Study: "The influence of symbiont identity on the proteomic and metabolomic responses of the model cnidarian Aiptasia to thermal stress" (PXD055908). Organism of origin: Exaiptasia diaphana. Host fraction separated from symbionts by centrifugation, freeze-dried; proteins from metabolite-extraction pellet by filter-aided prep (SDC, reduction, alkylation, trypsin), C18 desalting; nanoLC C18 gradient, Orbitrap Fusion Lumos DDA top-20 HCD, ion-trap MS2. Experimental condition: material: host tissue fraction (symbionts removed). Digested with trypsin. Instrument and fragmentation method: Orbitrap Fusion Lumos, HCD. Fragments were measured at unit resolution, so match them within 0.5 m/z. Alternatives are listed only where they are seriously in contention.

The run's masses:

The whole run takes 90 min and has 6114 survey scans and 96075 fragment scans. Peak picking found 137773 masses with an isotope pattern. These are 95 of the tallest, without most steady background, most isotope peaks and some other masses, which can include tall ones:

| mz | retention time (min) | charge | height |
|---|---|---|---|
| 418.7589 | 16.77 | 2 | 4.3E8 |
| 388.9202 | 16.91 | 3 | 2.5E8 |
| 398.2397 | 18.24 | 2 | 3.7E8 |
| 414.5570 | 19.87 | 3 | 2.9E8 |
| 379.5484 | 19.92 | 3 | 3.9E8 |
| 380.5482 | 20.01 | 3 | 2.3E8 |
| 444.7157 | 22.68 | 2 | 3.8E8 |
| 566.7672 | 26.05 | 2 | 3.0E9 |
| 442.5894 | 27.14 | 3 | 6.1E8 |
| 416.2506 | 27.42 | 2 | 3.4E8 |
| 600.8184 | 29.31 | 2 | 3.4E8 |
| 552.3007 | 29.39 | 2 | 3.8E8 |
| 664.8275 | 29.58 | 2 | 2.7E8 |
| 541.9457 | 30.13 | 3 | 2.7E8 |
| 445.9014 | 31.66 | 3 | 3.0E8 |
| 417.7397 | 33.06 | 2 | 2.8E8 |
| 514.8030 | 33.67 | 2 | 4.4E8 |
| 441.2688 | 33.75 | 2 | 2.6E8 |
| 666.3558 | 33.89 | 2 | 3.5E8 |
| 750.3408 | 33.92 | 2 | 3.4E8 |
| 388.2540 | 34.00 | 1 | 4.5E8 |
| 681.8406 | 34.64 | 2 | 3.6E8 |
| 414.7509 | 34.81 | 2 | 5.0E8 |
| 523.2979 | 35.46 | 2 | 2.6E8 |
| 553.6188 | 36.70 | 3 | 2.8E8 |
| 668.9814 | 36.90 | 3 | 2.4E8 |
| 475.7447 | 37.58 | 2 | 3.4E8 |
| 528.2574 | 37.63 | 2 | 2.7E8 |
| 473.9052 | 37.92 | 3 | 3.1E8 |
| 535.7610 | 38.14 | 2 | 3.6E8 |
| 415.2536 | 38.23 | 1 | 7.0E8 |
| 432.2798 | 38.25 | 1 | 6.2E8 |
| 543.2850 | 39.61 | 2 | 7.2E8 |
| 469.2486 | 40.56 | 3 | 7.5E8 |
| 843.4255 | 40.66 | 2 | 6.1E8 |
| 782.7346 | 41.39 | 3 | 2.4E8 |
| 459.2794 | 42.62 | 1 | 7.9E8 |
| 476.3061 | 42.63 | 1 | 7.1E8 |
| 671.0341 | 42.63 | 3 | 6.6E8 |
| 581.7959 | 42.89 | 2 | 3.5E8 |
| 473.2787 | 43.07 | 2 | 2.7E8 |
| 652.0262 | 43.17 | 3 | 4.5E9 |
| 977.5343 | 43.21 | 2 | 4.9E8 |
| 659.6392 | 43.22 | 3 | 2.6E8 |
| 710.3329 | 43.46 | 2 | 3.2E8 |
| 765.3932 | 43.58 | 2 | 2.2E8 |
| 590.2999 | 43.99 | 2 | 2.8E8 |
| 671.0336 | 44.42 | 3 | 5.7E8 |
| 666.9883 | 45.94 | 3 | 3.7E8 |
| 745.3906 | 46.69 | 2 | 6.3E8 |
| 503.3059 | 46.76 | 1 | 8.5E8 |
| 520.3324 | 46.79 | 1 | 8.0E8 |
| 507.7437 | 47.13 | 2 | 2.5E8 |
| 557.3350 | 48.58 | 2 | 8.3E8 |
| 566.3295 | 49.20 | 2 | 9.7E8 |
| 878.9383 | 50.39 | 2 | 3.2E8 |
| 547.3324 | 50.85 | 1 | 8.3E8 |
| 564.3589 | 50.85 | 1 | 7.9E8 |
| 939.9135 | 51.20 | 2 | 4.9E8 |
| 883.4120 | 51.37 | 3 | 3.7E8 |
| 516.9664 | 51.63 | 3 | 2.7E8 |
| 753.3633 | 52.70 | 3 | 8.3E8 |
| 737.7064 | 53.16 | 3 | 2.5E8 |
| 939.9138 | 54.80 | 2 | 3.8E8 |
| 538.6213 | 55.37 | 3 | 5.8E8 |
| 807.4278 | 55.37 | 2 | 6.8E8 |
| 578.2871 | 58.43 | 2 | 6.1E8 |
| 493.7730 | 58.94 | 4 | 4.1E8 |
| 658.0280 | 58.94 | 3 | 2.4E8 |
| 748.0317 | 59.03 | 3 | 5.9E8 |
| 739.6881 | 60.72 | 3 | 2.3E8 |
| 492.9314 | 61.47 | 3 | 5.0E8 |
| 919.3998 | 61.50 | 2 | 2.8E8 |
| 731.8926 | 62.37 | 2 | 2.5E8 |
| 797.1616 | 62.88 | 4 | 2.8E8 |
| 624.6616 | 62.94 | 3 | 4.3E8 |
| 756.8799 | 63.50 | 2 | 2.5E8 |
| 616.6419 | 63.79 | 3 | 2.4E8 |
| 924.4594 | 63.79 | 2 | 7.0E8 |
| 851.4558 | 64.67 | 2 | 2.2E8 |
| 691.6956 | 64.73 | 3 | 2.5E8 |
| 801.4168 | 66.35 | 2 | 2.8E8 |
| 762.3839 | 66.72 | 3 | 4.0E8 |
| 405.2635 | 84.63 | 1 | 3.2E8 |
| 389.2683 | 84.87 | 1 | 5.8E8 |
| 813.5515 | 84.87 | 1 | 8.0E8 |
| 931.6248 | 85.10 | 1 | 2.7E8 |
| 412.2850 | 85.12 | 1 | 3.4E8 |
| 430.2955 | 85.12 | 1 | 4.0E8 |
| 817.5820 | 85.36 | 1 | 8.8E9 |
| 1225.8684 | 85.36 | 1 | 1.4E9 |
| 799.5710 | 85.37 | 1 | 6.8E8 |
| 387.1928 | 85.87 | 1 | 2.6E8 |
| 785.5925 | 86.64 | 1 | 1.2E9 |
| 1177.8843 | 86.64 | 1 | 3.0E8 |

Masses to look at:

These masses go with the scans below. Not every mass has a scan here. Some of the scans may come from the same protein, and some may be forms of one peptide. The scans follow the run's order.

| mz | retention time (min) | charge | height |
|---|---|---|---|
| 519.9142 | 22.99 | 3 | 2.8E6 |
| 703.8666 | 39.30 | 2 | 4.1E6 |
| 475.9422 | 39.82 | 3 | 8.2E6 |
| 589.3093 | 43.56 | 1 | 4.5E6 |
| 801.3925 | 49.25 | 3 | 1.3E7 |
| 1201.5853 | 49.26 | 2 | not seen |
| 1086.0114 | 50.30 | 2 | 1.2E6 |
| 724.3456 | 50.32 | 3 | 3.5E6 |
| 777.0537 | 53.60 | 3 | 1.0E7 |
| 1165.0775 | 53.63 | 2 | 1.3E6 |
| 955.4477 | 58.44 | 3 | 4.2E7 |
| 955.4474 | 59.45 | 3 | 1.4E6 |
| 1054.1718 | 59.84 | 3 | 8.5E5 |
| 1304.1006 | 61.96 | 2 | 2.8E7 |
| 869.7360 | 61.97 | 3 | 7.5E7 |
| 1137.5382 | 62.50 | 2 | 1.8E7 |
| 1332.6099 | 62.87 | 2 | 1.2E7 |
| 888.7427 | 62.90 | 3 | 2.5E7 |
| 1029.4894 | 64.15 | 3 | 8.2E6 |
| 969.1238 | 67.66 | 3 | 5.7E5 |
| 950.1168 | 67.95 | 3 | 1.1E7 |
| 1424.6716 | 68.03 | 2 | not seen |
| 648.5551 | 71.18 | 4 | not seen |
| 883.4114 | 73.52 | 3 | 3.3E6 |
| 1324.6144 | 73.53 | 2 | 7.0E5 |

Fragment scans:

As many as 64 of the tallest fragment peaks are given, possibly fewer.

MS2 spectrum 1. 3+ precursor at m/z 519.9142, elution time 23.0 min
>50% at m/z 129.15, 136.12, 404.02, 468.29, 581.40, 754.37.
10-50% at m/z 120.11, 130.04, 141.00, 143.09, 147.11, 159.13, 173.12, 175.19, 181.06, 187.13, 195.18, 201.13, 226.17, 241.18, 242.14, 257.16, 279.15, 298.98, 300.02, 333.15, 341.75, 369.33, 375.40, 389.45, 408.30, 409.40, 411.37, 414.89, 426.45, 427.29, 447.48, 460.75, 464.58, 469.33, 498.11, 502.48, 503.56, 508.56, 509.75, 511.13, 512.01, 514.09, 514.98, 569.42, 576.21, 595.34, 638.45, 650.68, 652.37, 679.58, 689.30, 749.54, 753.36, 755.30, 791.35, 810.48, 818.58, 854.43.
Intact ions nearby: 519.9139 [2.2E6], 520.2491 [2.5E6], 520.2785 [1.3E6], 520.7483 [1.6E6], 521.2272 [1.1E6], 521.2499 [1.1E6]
Marked peaks:
m/z 136.12: imm. Y
m/z 175.19: y1
m/z 369.33: y2
m/z 375.40: y6++
m/z 404.02: y7++
m/z 447.48: y8++
m/z 468.29: y3
m/z 514.09: precursor-H2O+++
m/z 569.42: y10++
m/z 581.40: y4
m/z 595.34: b11++
m/z 652.37: y5
m/z 749.54: y6
m/z 791.35: b7-H2O
Top hit: QEYDESGPAIVH[Carbamidomethyl]R 0.90
Protein: Actin (A0A913Y8A7)

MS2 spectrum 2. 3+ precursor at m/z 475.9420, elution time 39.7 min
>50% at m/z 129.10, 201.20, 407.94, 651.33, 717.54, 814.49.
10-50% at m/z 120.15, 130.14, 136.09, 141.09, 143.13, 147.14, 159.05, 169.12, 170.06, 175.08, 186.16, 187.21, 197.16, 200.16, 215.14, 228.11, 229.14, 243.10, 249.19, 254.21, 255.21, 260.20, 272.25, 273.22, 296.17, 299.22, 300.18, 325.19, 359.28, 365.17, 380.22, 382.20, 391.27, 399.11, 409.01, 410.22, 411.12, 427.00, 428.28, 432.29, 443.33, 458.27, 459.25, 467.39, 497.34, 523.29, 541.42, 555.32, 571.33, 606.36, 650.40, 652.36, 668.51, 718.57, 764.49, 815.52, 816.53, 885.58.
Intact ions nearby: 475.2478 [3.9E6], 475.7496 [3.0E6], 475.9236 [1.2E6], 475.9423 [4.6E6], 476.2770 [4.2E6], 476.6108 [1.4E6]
Marked peaks:
m/z 129.10: y1-H2O
m/z 147.14: y1
m/z 215.14: a2
m/z 243.10: b2
m/z 260.20: y2
m/z 296.17: b3-H2O or y8+++
m/z 359.28: y6++
m/z 407.94: y7++
m/z 410.22: b4-H2O
m/z 428.28: b4
m/z 443.33: y8++
m/z 541.42: b5
m/z 717.54: y6
m/z 718.57: y6 isotope
m/z 814.49: y7
m/z 815.52: y7 isotope
m/z 885.58: y8
Top hit: EIANLAPPTMKIK 0.99
Protein: Actin (A0A913Y8A7)

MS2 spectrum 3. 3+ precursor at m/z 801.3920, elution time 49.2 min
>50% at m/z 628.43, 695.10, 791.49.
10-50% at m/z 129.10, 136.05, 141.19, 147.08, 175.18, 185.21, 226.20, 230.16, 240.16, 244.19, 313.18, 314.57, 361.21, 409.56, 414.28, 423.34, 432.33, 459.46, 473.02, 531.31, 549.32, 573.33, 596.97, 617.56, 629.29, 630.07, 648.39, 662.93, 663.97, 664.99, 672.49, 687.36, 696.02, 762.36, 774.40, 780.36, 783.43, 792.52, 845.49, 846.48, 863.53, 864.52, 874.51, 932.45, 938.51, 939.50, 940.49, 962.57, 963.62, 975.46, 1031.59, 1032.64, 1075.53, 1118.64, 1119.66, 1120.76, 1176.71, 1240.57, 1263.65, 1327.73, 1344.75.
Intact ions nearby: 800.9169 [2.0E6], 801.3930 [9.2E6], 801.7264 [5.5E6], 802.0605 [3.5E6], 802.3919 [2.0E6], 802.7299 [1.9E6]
Marked peaks: none made
Top hit: unknown

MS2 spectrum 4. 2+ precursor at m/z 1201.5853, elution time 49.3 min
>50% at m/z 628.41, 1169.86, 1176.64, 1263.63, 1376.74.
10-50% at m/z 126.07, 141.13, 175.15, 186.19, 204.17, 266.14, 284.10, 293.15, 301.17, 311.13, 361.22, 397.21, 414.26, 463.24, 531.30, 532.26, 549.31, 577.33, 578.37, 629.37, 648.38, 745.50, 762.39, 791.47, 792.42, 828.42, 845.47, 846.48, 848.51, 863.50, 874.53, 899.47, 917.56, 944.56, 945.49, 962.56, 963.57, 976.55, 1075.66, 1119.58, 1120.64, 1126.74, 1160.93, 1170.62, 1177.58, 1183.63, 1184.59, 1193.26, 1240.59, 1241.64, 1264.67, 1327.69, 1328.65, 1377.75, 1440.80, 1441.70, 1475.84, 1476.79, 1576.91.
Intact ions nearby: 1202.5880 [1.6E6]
Marked peaks:
m/z 175.15: y1
m/z 186.19: b1
m/z 284.10: b2-NH3
m/z 301.17: b2
m/z 361.22: y3
m/z 397.21: b3-NH3
m/z 414.26: b3
m/z 531.30: y5
m/z 549.31: a4
m/z 577.33: b4
m/z 628.41: y6
m/z 629.37: y6 isotope
m/z 648.38: b5
m/z 745.50: b6-NH3
m/z 762.39: b6
m/z 791.47: y7
m/z 792.42: y7 isotope
m/z 845.47: b7-H2O
m/z 846.48: b7-NH3
m/z 863.50: b7
m/z 944.56: b8-H2O
m/z 945.49: b8-NH3
m/z 962.56: b8
m/z 963.57: b8 isotope
m/z 1075.66: b9
m/z 1126.74: y10
m/z 1183.63: y11
m/z 1184.59: y11 isotope
m/z 1240.59: y12
m/z 1241.64: y12 isotope
m/z 1327.69: y13
m/z 1328.65: y13 isotope
m/z 1440.80: y14
m/z 1441.70: y14 isotope
Top hit: [Carbamidomethyl]-KDLYANTVLSGGSTM[Oxidation]YPGIADR 0.85
Protein: Actin (A0A913Y8A7)

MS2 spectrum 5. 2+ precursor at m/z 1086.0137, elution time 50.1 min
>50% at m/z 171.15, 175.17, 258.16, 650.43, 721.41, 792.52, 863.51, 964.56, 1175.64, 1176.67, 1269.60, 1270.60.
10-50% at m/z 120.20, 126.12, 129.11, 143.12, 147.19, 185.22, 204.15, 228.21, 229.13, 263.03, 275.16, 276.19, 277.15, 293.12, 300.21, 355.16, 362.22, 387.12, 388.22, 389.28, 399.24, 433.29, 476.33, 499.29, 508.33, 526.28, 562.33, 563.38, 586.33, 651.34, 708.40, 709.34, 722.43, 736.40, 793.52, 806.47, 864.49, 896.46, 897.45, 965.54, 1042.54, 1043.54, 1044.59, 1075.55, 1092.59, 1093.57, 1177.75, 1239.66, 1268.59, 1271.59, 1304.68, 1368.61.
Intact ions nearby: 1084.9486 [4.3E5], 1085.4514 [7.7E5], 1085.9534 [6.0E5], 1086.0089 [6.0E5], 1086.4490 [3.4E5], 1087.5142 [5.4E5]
Marked peaks:
m/z 120.20: imm. F
m/z 129.11: y1-H2O
m/z 143.12: a2
m/z 147.19: y1
m/z 171.15: b2
m/z 276.19: y2
m/z 389.28: y3
m/z 399.24: b4
m/z 476.33: y4
m/z 563.38: y5
m/z 650.43: y6
m/z 651.34: y6 isotope
m/z 721.41: y7
m/z 722.43: y7 isotope
m/z 792.52: y8
m/z 793.52: y8 isotope
m/z 863.51: y9
m/z 864.49: y9 isotope
m/z 964.56: y10
m/z 965.54: y10 isotope
m/z 1075.55: y11-NH3
m/z 1092.59: y11
m/z 1093.57: y11 isotope
m/z 1239.66: y12
m/z 1368.61: y13
Top hit: VALDFEQEM[Oxidation]QTAAASSSLEK 0.99
Protein: Actin (A0A913Y8A7)

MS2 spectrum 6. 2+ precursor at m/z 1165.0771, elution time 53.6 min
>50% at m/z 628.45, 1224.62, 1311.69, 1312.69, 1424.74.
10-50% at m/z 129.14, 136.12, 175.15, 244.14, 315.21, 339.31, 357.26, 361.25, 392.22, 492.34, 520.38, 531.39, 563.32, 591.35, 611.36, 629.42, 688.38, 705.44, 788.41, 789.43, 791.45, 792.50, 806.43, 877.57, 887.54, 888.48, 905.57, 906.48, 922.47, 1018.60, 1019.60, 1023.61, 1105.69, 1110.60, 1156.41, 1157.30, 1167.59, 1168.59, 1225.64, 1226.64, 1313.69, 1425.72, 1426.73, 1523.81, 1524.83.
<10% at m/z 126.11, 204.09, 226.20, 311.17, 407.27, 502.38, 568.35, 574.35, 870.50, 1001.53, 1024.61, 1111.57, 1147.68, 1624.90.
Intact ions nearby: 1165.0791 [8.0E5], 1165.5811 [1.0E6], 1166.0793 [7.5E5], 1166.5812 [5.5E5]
Relative to scan 4, the neutral mass is about 73.02 Da lighter. Recurring here: that scan's y1, y3, y5, y6 and y7. Shifted by that mass: scan 4's y11 to 1110.60 (y10 here), y12 to 1167.59 (y11 here).
Marked peaks:
m/z 136.12: imm. Y
m/z 175.15: y1
m/z 226.20: b2-H2O
m/z 244.14: b2
m/z 339.31: b3-H2O
m/z 357.26: b3
m/z 361.25: y3
m/z 492.34: a4
m/z 502.38: b4-H2O
m/z 520.38: b4
m/z 531.39: y5
m/z 563.32: a5
m/z 574.35: b5-NH3
m/z 591.35: b5
m/z 611.36: y6-NH3
m/z 628.45: y6
m/z 629.42: y6 isotope
m/z 688.38: b6-NH3
m/z 705.44: b6
m/z 788.41: b7-H2O
m/z 791.45: y7
m/z 792.50: y7 isotope
m/z 806.43: b7
m/z 877.57: a8
m/z 887.54: b8-H2O
m/z 888.48: b8-NH3
m/z 905.57: b8
m/z 906.48: b8 isotope
m/z 922.47: y8
m/z 1001.53: b9-NH3
m/z 1018.60: b9
m/z 1019.60: b9 isotope
m/z 1023.61: y9
m/z 1024.61: y9 isotope
m/z 1105.69: b10
m/z 1110.60: y10
m/z 1111.57: y10 isotope
m/z 1156.41: precursor-H2O++
m/z 1167.59: y11
m/z 1168.59: y11 isotope
m/z 1224.62: y12
m/z 1225.64: y12 isotope
m/z 1311.69: y13
m/z 1312.69: y13 isotope
m/z 1424.74: y14
m/z 1425.72: y14 isotope
m/z 1523.81: y15
m/z 1524.83: y15 isotope
m/z 1624.90: y16
Top hit: KDLYANTVLSGGSTMYPGIADR 0.95
Protein: Actin (A0A913Y8A7)

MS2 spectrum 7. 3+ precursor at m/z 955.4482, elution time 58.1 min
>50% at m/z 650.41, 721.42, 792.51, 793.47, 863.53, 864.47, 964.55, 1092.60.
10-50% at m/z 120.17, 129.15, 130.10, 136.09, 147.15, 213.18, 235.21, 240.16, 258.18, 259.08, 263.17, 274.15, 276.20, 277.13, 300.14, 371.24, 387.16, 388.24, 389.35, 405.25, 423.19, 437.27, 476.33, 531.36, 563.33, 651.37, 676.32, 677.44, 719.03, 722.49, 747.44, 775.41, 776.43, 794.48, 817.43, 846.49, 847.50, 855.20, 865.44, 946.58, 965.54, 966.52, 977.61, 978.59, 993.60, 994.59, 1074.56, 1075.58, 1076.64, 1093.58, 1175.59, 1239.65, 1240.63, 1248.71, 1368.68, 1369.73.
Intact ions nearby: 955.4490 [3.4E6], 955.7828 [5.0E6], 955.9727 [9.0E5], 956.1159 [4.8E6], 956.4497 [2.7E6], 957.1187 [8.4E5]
Relative to scan 5, this peptide measures about 693.31 Da heavier. Recurring here: that scan's y3, y4, y5, y6, y7, y8, y9 and y10.
Marked peaks:
m/z 120.17: imm. F
m/z 129.15: y1-H2O
m/z 136.09: imm. Y
m/z 147.15: y1
m/z 240.16: b2-H2O
m/z 258.18: b2
m/z 276.20: y2
m/z 371.24: b3
m/z 389.35: y3
m/z 476.33: y4
m/z 531.36: b4
m/z 563.33: y5
m/z 650.41: y6
m/z 651.37: y6 isotope
m/z 721.42: y7
m/z 722.49: y7 isotope
m/z 775.41: b6-H2O or y8-NH3
m/z 792.51: y8
m/z 846.49: b7-H2O or y9-NH3
m/z 863.53: y9
m/z 946.58: y10-H2O
m/z 964.55: y10
m/z 965.54: y10 isotope
m/z 977.61: b8
m/z 978.59: b8 isotope
m/z 1074.56: b9-H2O or y11-H2O
m/z 1075.58: b9-NH3 or y11-NH3
m/z 1092.60: y11 or b9
m/z 1239.65: y12 or b10
m/z 1368.68: y13 or b11
Top hit: EKLC[Carbamidomethyl]YVALDFEQEM[Oxidation]QTAAASSSLEK 0.99
Protein: Actin (A0A913Y8A7)

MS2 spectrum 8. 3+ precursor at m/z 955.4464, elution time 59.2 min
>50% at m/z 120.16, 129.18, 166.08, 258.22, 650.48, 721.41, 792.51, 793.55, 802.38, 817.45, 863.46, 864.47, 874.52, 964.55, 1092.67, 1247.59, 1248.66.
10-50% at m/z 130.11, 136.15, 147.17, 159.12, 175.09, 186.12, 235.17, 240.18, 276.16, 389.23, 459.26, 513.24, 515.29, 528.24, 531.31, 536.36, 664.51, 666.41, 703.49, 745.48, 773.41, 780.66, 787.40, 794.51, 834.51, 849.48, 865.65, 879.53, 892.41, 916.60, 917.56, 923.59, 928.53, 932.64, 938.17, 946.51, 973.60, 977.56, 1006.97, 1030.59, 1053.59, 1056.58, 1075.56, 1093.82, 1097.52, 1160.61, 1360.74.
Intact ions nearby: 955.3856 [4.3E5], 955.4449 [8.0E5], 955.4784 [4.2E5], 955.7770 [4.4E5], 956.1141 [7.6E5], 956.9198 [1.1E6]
The same precursor as scan 7. The peaks in common include scan 7's y1, y2, y3, y6, y7, y8, y9 and y10.
Marked peaks:
m/z 120.16: imm. F
m/z 129.18: y1-H2O
m/z 136.15: imm. Y
m/z 147.17: y1
m/z 240.18: b2-H2O
m/z 258.22: b2
m/z 276.16: y2
m/z 389.23: y3
m/z 531.31: b4
m/z 650.48: y6
m/z 721.41: y7
m/z 792.51: y8
m/z 863.46: y9
m/z 864.47: b7
m/z 865.65: b7 isotope
m/z 964.55: y10
m/z 977.56: b8
m/z 1092.67: y11 or b9
m/z 1247.59: y22++
Top hit: EKLC[Carbamidomethyl]YVALDFEQEM[Oxidation]QTAAASSSLEK 0.99
Protein: Actin (A0A913Y8A7)

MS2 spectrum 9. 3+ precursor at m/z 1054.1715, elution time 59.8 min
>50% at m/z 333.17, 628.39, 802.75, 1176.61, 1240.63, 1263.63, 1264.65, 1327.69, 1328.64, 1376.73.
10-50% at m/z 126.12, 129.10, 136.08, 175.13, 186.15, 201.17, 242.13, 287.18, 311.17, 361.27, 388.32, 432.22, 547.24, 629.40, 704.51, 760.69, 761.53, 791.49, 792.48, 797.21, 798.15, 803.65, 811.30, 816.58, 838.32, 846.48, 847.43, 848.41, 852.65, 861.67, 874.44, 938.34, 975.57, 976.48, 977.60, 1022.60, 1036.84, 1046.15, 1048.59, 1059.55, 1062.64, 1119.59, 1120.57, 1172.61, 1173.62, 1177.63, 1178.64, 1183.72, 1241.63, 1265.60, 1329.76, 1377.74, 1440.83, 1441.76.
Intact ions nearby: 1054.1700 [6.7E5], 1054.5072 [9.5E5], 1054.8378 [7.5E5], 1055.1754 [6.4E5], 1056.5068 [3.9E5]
Against scan 4, the neutral mass is about 758.34 Da heavier. Recurring here: scan 4's y1, y3, y6, y7, y11, y12, y13 and y14. Shifted by that mass: scan 4's b2 to 1059.55 (b8 here), b3 to 1172.61 (b9 here).
Marked peaks:
m/z 136.08: imm. Y
m/z 175.13: y1
m/z 333.17: b2
m/z 361.27: y3
m/z 432.22: b3
m/z 547.24: b4
m/z 628.39: y6
m/z 629.40: y6 isotope
m/z 791.49: y7
m/z 1022.60: y9-NH3
m/z 1048.59: precursor-H2O+++
m/z 1059.55: b8
m/z 1172.61: b9
m/z 1176.61: b21-H2O++
m/z 1183.72: y11
m/z 1240.63: y12
m/z 1241.63: y12 isotope
m/z 1327.69: y13
m/z 1328.64: y13 isotope
m/z 1440.83: y14
m/z 1441.76: y14 isotope
Top hit: [Carbamidomethyl]-C[Carbamidomethyl]DVDIRKDLYANTVLSGGSTM[Oxidation]YPGIADR 0.70
Protein: Actin (A0A913Y8A7), if the peptide is right

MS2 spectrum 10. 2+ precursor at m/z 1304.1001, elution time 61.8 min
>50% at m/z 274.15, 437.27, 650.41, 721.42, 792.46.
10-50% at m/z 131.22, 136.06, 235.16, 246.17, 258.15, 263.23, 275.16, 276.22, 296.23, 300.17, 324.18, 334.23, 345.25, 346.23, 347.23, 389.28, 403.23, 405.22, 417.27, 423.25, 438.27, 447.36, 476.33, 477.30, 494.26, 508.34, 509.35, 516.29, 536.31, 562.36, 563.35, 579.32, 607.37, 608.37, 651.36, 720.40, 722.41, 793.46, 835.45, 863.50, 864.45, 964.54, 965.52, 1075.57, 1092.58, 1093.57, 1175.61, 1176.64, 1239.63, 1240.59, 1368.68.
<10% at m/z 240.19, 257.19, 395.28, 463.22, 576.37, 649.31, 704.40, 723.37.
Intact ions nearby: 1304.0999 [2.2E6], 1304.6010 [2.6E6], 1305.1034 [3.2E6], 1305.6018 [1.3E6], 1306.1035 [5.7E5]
Relative to scan 8, this peptide measures about 257.13 Da lighter. The peaks in common include scan 8's y2, y3, y6, y7, y8, y9 and y10. Moved by the same mass: scan 8's b4 to 274.15 (b2 here), b7 to 607.37 (b5 here), b8 to 720.40 (b6 here).
Marked peaks:
m/z 136.06: imm. Y
m/z 246.17: a2
m/z 258.15: y2-H2O
m/z 274.15: b2
m/z 276.22: y2
m/z 389.28: y3
m/z 437.27: b3
m/z 438.27: b3 isotope
m/z 476.33: y4
m/z 477.30: y4 isotope
m/z 508.34: a4
m/z 536.31: b4
m/z 563.35: y5
m/z 579.32: a5
m/z 607.37: b5
m/z 608.37: b5 isotope
m/z 650.41: y6
m/z 651.36: y6 isotope
m/z 704.40: y7-NH3
m/z 720.40: b6
m/z 721.42: y7
m/z 722.41: y7 isotope
m/z 792.46: y8
m/z 793.46: y8 isotope
m/z 835.45: b7
m/z 863.50: y9
m/z 864.45: y9 isotope
m/z 964.54: y10
m/z 965.52: y10 isotope
m/z 1075.57: y11-NH3
m/z 1092.58: y11
m/z 1239.63: b10 or y12
m/z 1368.68: y13 or b11
Top hit: LC[Carbamidomethyl]YVALDFEQEM[Oxidation]QTAAASSSLEK 0.99
Protein: Actin (A0A913Y8A7)

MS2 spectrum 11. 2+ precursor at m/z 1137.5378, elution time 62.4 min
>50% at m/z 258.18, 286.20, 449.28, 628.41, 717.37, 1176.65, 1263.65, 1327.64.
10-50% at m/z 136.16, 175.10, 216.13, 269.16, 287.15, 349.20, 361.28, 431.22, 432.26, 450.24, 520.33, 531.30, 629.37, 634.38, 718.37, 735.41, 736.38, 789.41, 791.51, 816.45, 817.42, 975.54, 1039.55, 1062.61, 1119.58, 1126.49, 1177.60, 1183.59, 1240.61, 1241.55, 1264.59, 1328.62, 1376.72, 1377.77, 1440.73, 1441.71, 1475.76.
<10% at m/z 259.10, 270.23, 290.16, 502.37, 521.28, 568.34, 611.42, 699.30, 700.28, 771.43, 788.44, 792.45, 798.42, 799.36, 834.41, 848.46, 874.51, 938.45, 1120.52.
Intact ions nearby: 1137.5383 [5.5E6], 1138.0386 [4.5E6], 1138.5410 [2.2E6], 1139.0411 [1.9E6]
Relative to scan 4, the neutral mass is about 128.09 Da lighter. Recurring here: that scan's y5, y6, y7, y10, y11, y12, y13 and y14. Moved by the same mass: scan 4's b3 to 286.20 (b2 here), b4 to 449.28 (b3 here), b5 to 520.33 (b4 here), b6 to 634.38 (b5 here), b7 to 735.41 (b6 here).
Marked peaks:
m/z 136.16: imm. Y
m/z 175.10: y1
m/z 258.18: a2
m/z 269.16: b2-NH3
m/z 286.20: b2
m/z 290.16: y2
m/z 361.28: y3
m/z 431.22: b3-H2O
m/z 432.26: b3-NH3
m/z 449.28: b3
m/z 450.24: b3 isotope
m/z 502.37: b4-H2O
m/z 520.33: b4
m/z 521.28: b4 isotope
m/z 531.30: y5
m/z 611.42: y6-NH3
m/z 628.41: y6
m/z 629.37: y6 isotope
m/z 634.38: b5
m/z 717.37: b6-H2O
m/z 735.41: b6
m/z 736.38: b6 isotope
m/z 791.51: y7
m/z 792.45: y7 isotope
m/z 816.45: b7-H2O
m/z 834.41: b7
m/z 938.45: y8
m/z 1039.55: y9
m/z 1126.49: y10
m/z 1183.59: y11
m/z 1240.61: y12
m/z 1241.55: y12 isotope
m/z 1327.64: y13
m/z 1328.62: y13 isotope
m/z 1440.73: y14
m/z 1441.71: y14 isotope
Top hit: [Carbamidomethyl]-DLYANTVLSGGSTM[Oxidation]YPGIADR 0.60 or D[Carbamidomethyl]LYANTVLSGGSTM[Oxidation]YPGIADR 0.10
Same sequence; the site is what is uncertain.
Protein: Actin (A0A913Y8A7), if the peptide is right

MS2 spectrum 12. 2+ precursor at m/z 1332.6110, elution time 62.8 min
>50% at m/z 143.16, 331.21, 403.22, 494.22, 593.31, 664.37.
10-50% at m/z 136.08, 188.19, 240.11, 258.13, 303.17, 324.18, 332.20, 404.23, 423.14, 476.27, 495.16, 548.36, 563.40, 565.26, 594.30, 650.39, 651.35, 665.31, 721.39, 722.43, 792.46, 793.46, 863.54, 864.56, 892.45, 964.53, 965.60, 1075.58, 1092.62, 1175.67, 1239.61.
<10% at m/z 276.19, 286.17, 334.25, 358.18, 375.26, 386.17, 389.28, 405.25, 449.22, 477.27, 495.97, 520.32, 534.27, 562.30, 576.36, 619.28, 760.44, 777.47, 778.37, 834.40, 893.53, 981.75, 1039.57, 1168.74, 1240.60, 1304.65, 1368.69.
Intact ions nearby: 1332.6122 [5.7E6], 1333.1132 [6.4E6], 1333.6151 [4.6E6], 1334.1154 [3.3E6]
Relative to scan 10, this peptide measures about 57.02 Da heavier. Recurring here: that scan's y3, y5, y6, y7, y8, y9, y10 and y11. Moved by the same mass: scan 10's b2 to 331.21, b3 to 494.22, b4 to 593.31, b5 to 664.37, b6 to 777.47.
Marked peaks:
m/z 136.08: imm. Y
m/z 143.16: a1
m/z 258.13: y2-H2O
m/z 276.19: y2
m/z 303.17: a2
m/z 331.21: b2
m/z 389.28: y3
m/z 476.27: y4 or b3-H2O
m/z 494.22: b3
m/z 495.16: b3 isotope
m/z 563.40: y5
m/z 565.26: a4
m/z 576.36: b4-NH3
m/z 593.31: b4
m/z 594.30: b4 isotope
m/z 650.39: y6
m/z 651.35: y6 isotope
m/z 664.37: b5
m/z 665.31: b5 isotope
m/z 721.39: y7
m/z 722.43: y7 isotope
m/z 760.44: b6-NH3
m/z 777.47: b6
m/z 778.37: b6 isotope
m/z 792.46: y8
m/z 793.46: y8 isotope
m/z 863.54: y9
m/z 864.56: y9 isotope
m/z 892.45: b7
m/z 893.53: b7 isotope
m/z 964.53: y10
m/z 965.60: y10 isotope
m/z 1039.57: b8
m/z 1075.58: y11-NH3
m/z 1092.62: y11
m/z 1168.74: b9
m/z 1239.61: y12
m/z 1240.60: y12 isotope
m/z 1368.69: y13
Top hit: [Carbamidomethyl]-LC[Carbamidomethyl]YVALDFEQEM[Oxidation]QTAAASSSLEK 0.90
Protein: Actin (A0A913Y8A7)

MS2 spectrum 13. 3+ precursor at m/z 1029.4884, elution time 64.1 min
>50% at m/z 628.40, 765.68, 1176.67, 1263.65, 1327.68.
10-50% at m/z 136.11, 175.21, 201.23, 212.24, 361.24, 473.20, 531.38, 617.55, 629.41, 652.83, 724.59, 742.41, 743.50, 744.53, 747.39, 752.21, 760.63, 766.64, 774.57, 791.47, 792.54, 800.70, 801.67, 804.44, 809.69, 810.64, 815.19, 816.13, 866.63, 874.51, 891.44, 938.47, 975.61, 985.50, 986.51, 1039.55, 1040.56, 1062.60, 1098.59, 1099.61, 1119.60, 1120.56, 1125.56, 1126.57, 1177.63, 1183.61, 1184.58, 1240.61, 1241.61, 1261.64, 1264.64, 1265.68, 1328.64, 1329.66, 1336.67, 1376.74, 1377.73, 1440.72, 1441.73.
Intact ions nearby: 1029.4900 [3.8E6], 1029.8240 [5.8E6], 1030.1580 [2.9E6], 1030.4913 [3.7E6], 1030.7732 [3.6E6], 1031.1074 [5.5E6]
Relative to scan 4, this peptide measures about 684.29 Da heavier. The peaks in common include scan 4's y5, y6, y7, y10, y11, y12, y13 and y14. Moved by the same mass: scan 4's b2 to 985.50 (b8 here), b3 to 1098.59 (b9 here), b4 to 1261.64 (b10 here).
Marked peaks:
m/z 136.11: imm. Y
m/z 175.21: y1
m/z 361.24: y3
m/z 473.20: b4
m/z 531.38: y5
m/z 628.40: y6
m/z 629.41: y6 isotope
m/z 742.41: b6
m/z 774.57: b13++
m/z 791.47: y7
m/z 815.19: b14-H2O++
m/z 938.47: y8
m/z 985.50: b8
m/z 986.51: b8 isotope
m/z 1039.55: y9
m/z 1098.59: b9
m/z 1099.61: b9 isotope
m/z 1126.57: y10
m/z 1183.61: y11
m/z 1184.58: y11 isotope
m/z 1240.61: y12
m/z 1241.61: y12 isotope
m/z 1261.64: b10
m/z 1327.68: y13
m/z 1328.64: y13 isotope
m/z 1440.72: y14
m/z 1441.73: y14 isotope
Top hit: C[Pyro-carbamidomethyl]DVDIRKDLYANTVLSGGSTM[Oxidation]YPGIADR 0.70
Protein: Actin (A0A913Y8A7), if the peptide is right

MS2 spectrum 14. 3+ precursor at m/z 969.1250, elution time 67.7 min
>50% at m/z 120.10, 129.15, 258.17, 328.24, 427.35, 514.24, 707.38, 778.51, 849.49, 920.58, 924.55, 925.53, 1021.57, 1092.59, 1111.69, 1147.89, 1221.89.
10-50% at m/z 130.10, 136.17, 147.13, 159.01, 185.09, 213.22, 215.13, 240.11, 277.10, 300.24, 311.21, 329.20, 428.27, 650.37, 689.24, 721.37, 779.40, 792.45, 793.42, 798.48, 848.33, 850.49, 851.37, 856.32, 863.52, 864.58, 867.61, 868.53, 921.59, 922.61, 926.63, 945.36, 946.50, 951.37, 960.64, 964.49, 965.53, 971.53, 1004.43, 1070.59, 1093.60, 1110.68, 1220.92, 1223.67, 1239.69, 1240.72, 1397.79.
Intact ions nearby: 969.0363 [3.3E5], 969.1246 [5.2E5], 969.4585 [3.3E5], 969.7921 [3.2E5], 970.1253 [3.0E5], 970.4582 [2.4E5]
Marked peaks: none made
Top hit: unassigned

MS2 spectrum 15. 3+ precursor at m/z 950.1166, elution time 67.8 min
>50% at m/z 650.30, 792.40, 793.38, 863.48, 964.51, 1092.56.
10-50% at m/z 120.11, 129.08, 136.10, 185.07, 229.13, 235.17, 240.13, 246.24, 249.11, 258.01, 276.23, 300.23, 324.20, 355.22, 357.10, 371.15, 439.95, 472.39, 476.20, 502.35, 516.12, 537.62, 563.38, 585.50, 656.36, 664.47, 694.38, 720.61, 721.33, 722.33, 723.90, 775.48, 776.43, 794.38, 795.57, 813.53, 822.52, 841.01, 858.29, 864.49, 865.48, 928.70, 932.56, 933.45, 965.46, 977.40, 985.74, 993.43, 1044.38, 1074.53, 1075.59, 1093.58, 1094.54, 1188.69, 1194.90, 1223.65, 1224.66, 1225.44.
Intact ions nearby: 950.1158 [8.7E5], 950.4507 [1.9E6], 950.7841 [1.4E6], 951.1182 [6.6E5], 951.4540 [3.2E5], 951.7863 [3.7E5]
Against scan 8, this peptide measures about 15.99 Da lighter. Recurring here: scan 8's b8, y2, y6, y7, y8, y9 and y10.
Marked peaks:
m/z 120.11: imm. F
m/z 129.08: y1-H2O
m/z 136.10: imm. Y
m/z 240.13: b2-H2O
m/z 276.23: y2
m/z 371.15: b3
m/z 476.20: y4
m/z 563.38: y5
m/z 650.30: y6
m/z 694.38: b5
m/z 721.33: y7
m/z 792.40: y8
m/z 793.38: b6
m/z 794.38: b6 isotope
m/z 813.53: b13++
m/z 863.48: y9
m/z 964.51: y10
m/z 965.46: y10 isotope
m/z 977.40: b8
m/z 993.43: b16++ or y18++
m/z 1074.53: b9-H2O or y11-H2O
m/z 1075.59: y11-NH3 or b9-NH3
m/z 1092.56: y11 or b9
m/z 1223.65: y12
m/z 1224.66: y12 isotope
Top hit: EKLC[Carbamidomethyl]YVALDFEQEMQTAAASSSLEK 0.99
Protein: Actin (A0A913Y8A7)

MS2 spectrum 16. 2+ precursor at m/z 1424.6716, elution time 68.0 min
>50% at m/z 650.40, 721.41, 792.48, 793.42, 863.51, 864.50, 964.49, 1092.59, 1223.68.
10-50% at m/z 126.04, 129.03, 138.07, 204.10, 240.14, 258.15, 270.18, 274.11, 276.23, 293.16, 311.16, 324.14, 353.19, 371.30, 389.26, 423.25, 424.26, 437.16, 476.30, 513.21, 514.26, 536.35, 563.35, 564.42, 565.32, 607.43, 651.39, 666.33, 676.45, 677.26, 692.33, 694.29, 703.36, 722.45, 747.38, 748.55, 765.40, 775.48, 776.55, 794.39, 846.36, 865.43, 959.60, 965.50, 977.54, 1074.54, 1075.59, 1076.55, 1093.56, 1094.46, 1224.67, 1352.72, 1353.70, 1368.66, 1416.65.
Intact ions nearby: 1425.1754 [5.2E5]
The same neutral mass as scan 15, at another charge and at about the same time. Shared peaks include scan 15's y4, y5, y6, y7, y8, y9, y10 and y12.
Marked peaks:
m/z 240.14: b2-H2O
m/z 258.15: b2
m/z 276.23: y2
m/z 353.19: b3-H2O
m/z 371.30: b3
m/z 389.26: y3
m/z 476.30: y4
m/z 513.21: b4-H2O
m/z 514.26: b4-NH3
m/z 563.35: y5
m/z 564.42: y5 isotope
m/z 650.40: y6
m/z 651.39: y6 isotope
m/z 666.33: a5
m/z 676.45: b5-H2O
m/z 694.29: b5
m/z 703.36: y7-H2O
m/z 721.41: y7
m/z 722.45: y7 isotope
m/z 765.40: a6
m/z 792.48: y8
m/z 793.42: b6
m/z 794.39: b6 isotope
m/z 846.36: b7-H2O
m/z 863.51: y9
m/z 959.60: b8-H2O
m/z 964.49: y10
m/z 965.50: y10 isotope
m/z 977.54: b8
m/z 1074.54: b9-H2O or y11-H2O
m/z 1075.59: b9-NH3 or y11-NH3
m/z 1092.59: y11 or b9
m/z 1223.68: y12
m/z 1224.67: y12 isotope
m/z 1352.72: y13
m/z 1353.70: y13 isotope
m/z 1368.66: b11
Top hit: EKLC[Carbamidomethyl]YVALDFEQEMQTAAASSSLEK 0.99
Protein: Actin (A0A913Y8A7)

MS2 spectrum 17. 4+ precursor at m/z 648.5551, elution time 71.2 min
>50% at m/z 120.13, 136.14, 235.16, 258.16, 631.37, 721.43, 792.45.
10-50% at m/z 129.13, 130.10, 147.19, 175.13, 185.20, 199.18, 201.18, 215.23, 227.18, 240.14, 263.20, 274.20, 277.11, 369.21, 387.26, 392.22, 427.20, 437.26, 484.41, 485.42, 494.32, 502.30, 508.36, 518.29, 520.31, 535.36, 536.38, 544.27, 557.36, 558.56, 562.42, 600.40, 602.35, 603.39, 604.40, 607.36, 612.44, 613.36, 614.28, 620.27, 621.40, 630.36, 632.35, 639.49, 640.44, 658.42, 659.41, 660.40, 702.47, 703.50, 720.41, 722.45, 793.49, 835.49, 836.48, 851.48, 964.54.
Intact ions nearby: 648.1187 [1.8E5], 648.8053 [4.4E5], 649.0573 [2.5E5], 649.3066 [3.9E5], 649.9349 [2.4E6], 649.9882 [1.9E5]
Relative to scan 10, this peptide measures about 15.99 Da lighter. Recurring here: scan 10's b3, b4, b5, b6, b7, y7, y8 and y10.
Marked peaks:
m/z 120.13: imm. F
m/z 129.13: y1-H2O
m/z 136.14: imm. Y
m/z 147.19: y1
m/z 274.20: b2
m/z 437.26: b3
m/z 508.36: a4
m/z 518.29: b4-H2O
m/z 536.38: b4
m/z 607.36: b5
m/z 612.44: y12++
m/z 702.47: b6-H2O
m/z 720.41: b6
m/z 721.43: y7
m/z 722.45: y7 isotope
m/z 792.45: y8
m/z 793.49: y8 isotope
m/z 835.49: b7
m/z 964.54: y10
Top hit: LC[Carbamidomethyl]YVALDFEQEMQTAAASSSLEK 0.99
Protein: Actin (A0A913Y8A7)

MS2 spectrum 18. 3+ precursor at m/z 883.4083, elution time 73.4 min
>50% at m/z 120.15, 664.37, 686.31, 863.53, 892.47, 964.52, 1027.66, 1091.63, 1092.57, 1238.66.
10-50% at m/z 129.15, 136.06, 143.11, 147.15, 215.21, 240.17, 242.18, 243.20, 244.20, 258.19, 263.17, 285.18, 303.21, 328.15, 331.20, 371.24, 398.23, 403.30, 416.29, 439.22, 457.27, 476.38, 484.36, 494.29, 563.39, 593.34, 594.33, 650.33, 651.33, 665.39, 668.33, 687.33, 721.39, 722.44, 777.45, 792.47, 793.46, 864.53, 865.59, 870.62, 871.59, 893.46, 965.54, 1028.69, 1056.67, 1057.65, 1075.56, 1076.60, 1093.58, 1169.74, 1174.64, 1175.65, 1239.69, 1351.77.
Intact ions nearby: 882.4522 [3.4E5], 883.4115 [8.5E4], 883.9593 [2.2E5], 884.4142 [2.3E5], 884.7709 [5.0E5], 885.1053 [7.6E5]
Compared with scan 17, this peptide measures about 57.01 Da heavier. Shared peaks include that scan's y1, y7, y8 and y10. Shifted by that mass: scan 17's b2 to 331.20, b3 to 494.29, b4 to 593.34, b5 to 664.37, b6 to 777.45.
Marked peaks:
m/z 120.15: imm. F
m/z 129.15: y1-H2O
m/z 136.06: imm. Y
m/z 143.11: a1
m/z 147.15: y1
m/z 303.21: a2
m/z 331.20: b2
m/z 476.38: y4
m/z 494.29: b3
m/z 563.39: y5
m/z 593.34: b4
m/z 594.33: b4 isotope
m/z 650.33: y6
m/z 664.37: b5
m/z 665.39: b5 isotope
m/z 721.39: y7
m/z 722.44: y7 isotope
m/z 777.45: b6
m/z 792.47: y8
m/z 793.46: y8 isotope
m/z 863.53: y9
m/z 864.53: y9 isotope
m/z 892.47: b7
m/z 964.52: y10
m/z 965.54: y10 isotope
m/z 1075.56: y11-NH3
Top hit: [Carbamidomethyl]-LC[Carbamidomethyl]YVALDFEQEMQTAAASSSLEK 0.90
Protein: Actin (A0A913Y8A7)

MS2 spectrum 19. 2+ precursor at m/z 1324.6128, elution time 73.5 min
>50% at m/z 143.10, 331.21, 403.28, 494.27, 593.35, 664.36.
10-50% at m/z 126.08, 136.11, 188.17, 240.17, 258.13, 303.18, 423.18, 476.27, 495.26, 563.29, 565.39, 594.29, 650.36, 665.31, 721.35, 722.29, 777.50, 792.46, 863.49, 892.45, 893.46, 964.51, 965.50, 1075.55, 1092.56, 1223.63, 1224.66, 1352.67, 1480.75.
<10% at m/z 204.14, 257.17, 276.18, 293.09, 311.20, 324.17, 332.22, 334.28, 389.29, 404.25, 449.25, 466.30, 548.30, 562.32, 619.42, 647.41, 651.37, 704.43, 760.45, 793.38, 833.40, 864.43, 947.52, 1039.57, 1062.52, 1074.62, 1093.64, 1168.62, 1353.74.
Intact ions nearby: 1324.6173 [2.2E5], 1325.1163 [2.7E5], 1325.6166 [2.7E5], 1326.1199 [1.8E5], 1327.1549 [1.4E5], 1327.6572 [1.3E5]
The same neutral mass as scan 18, at another charge and at about the same time. Recurring here: that scan's b6, b7, y5, y6, y7, y8, y9 and y10.
Marked peaks:
m/z 136.11: imm. Y
m/z 143.10: a1
m/z 258.13: y2-H2O
m/z 276.18: y2
m/z 303.18: a2
m/z 331.21: b2
m/z 389.29: y3
m/z 466.30: a3
m/z 476.27: y4 or b3-H2O
m/z 494.27: b3
m/z 495.26: b3 isotope
m/z 563.29: y5
m/z 565.39: a4
m/z 593.35: b4
m/z 594.29: b4 isotope
m/z 647.41: b5-NH3
m/z 650.36: y6
m/z 651.37: y6 isotope
m/z 664.36: b5
m/z 665.31: b5 isotope
m/z 704.43: y7-NH3
m/z 721.35: y7
m/z 722.29: y7 isotope
m/z 760.45: b6-NH3
m/z 777.50: b6
m/z 792.46: y8
m/z 793.38: y8 isotope
m/z 863.49: y9
m/z 892.45: b7
m/z 893.46: b7 isotope
m/z 947.52: y10-NH3
m/z 964.51: y10
m/z 965.50: y10 isotope
m/z 1039.57: b8
m/z 1074.62: y11-H2O
m/z 1075.55: y11-NH3
m/z 1092.56: y11
m/z 1093.64: y11 isotope
m/z 1168.62: b9
m/z 1223.63: y12
m/z 1224.66: y12 isotope
m/z 1352.67: y13
m/z 1353.74: y13 isotope
m/z 1480.75: y14
Top hit: [Carbamidomethyl]-LC[Carbamidomethyl]YVALDFEQEMQTAAASSSLEK 0.90
Protein: Actin (A0A913Y8A7)

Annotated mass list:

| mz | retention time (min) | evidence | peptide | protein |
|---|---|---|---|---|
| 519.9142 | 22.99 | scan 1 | QEYDESGPAIVH[Carbamidomethyl]R | Actin (A0A913Y8A7) |
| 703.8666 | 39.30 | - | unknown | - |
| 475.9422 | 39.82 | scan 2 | EIANLAPPTMKIK | Actin (A0A913Y8A7) |
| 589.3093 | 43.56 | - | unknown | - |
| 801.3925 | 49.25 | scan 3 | unknown | - |
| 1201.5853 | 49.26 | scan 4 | [Carbamidomethyl]-KDLYANTVLSGGSTM[Oxidation]YPGIADR | Actin (A0A913Y8A7) |
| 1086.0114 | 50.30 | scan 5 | VALDFEQEM[Oxidation]QTAAASSSLEK | Actin (A0A913Y8A7) |
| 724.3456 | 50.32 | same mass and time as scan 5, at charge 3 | VALDFEQEM[Oxidation]QTAAASSSLEK | Actin (A0A913Y8A7) |
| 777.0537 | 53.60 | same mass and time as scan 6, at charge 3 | KDLYANTVLSGGSTMYPGIADR | Actin (A0A913Y8A7) |
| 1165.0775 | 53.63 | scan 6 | KDLYANTVLSGGSTMYPGIADR | Actin (A0A913Y8A7) |
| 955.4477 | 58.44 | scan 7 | EKLC[Carbamidomethyl]YVALDFEQEM[Oxidation]QTAAASSSLEK | Actin (A0A913Y8A7) |
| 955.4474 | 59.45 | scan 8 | EKLC[Carbamidomethyl]YVALDFEQEM[Oxidation]QTAAASSSLEK | Actin (A0A913Y8A7) |
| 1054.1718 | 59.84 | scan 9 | [Carbamidomethyl]-C[Carbamidomethyl]DVDIRKDLYANTVLSGGSTM[Oxidation]YPGIADR (uncertain) | Actin (A0A913Y8A7), if the peptide is right |
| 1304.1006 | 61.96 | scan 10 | LC[Carbamidomethyl]YVALDFEQEM[Oxidation]QTAAASSSLEK | Actin (A0A913Y8A7) |
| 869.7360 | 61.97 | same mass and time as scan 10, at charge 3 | LC[Carbamidomethyl]YVALDFEQEM[Oxidation]QTAAASSSLEK | Actin (A0A913Y8A7) |
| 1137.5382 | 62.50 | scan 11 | [Carbamidomethyl]-DLYANTVLSGGSTM[Oxidation]YPGIADR (uncertain) | Actin (A0A913Y8A7), if the peptide is right |
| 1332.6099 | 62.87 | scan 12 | [Carbamidomethyl]-LC[Carbamidomethyl]YVALDFEQEM[Oxidation]QTAAASSSLEK | Actin (A0A913Y8A7) |
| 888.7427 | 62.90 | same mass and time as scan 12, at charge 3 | [Carbamidomethyl]-LC[Carbamidomethyl]YVALDFEQEM[Oxidation]QTAAASSSLEK | Actin (A0A913Y8A7) |
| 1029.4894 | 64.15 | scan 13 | C[Pyro-carbamidomethyl]DVDIRKDLYANTVLSGGSTM[Oxidation]YPGIADR (uncertain) | Actin (A0A913Y8A7), if the peptide is right |
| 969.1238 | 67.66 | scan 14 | unknown | - |
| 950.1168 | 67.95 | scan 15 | EKLC[Carbamidomethyl]YVALDFEQEMQTAAASSSLEK | Actin (A0A913Y8A7) |
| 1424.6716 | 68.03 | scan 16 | EKLC[Carbamidomethyl]YVALDFEQEMQTAAASSSLEK | Actin (A0A913Y8A7) |
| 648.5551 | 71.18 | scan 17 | LC[Carbamidomethyl]YVALDFEQEMQTAAASSSLEK | Actin (A0A913Y8A7) |
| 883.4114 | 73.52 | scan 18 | [Carbamidomethyl]-LC[Carbamidomethyl]YVALDFEQEMQTAAASSSLEK | Actin (A0A913Y8A7) |
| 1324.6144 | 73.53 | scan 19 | [Carbamidomethyl]-LC[Carbamidomethyl]YVALDFEQEMQTAAASSSLEK | Actin (A0A913Y8A7) |

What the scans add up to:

- Scans 1, 2, 4, 5, 6, 7, 8, 10, 12, 15, 16, 17, 18 and 19: 6 peptides of Actin (A0A913Y8A7). These scans cover residues 215-239, 292-313, 317-329 and 361-373 of its 376 residues. Scans 9, 11 and 13 may belong here too.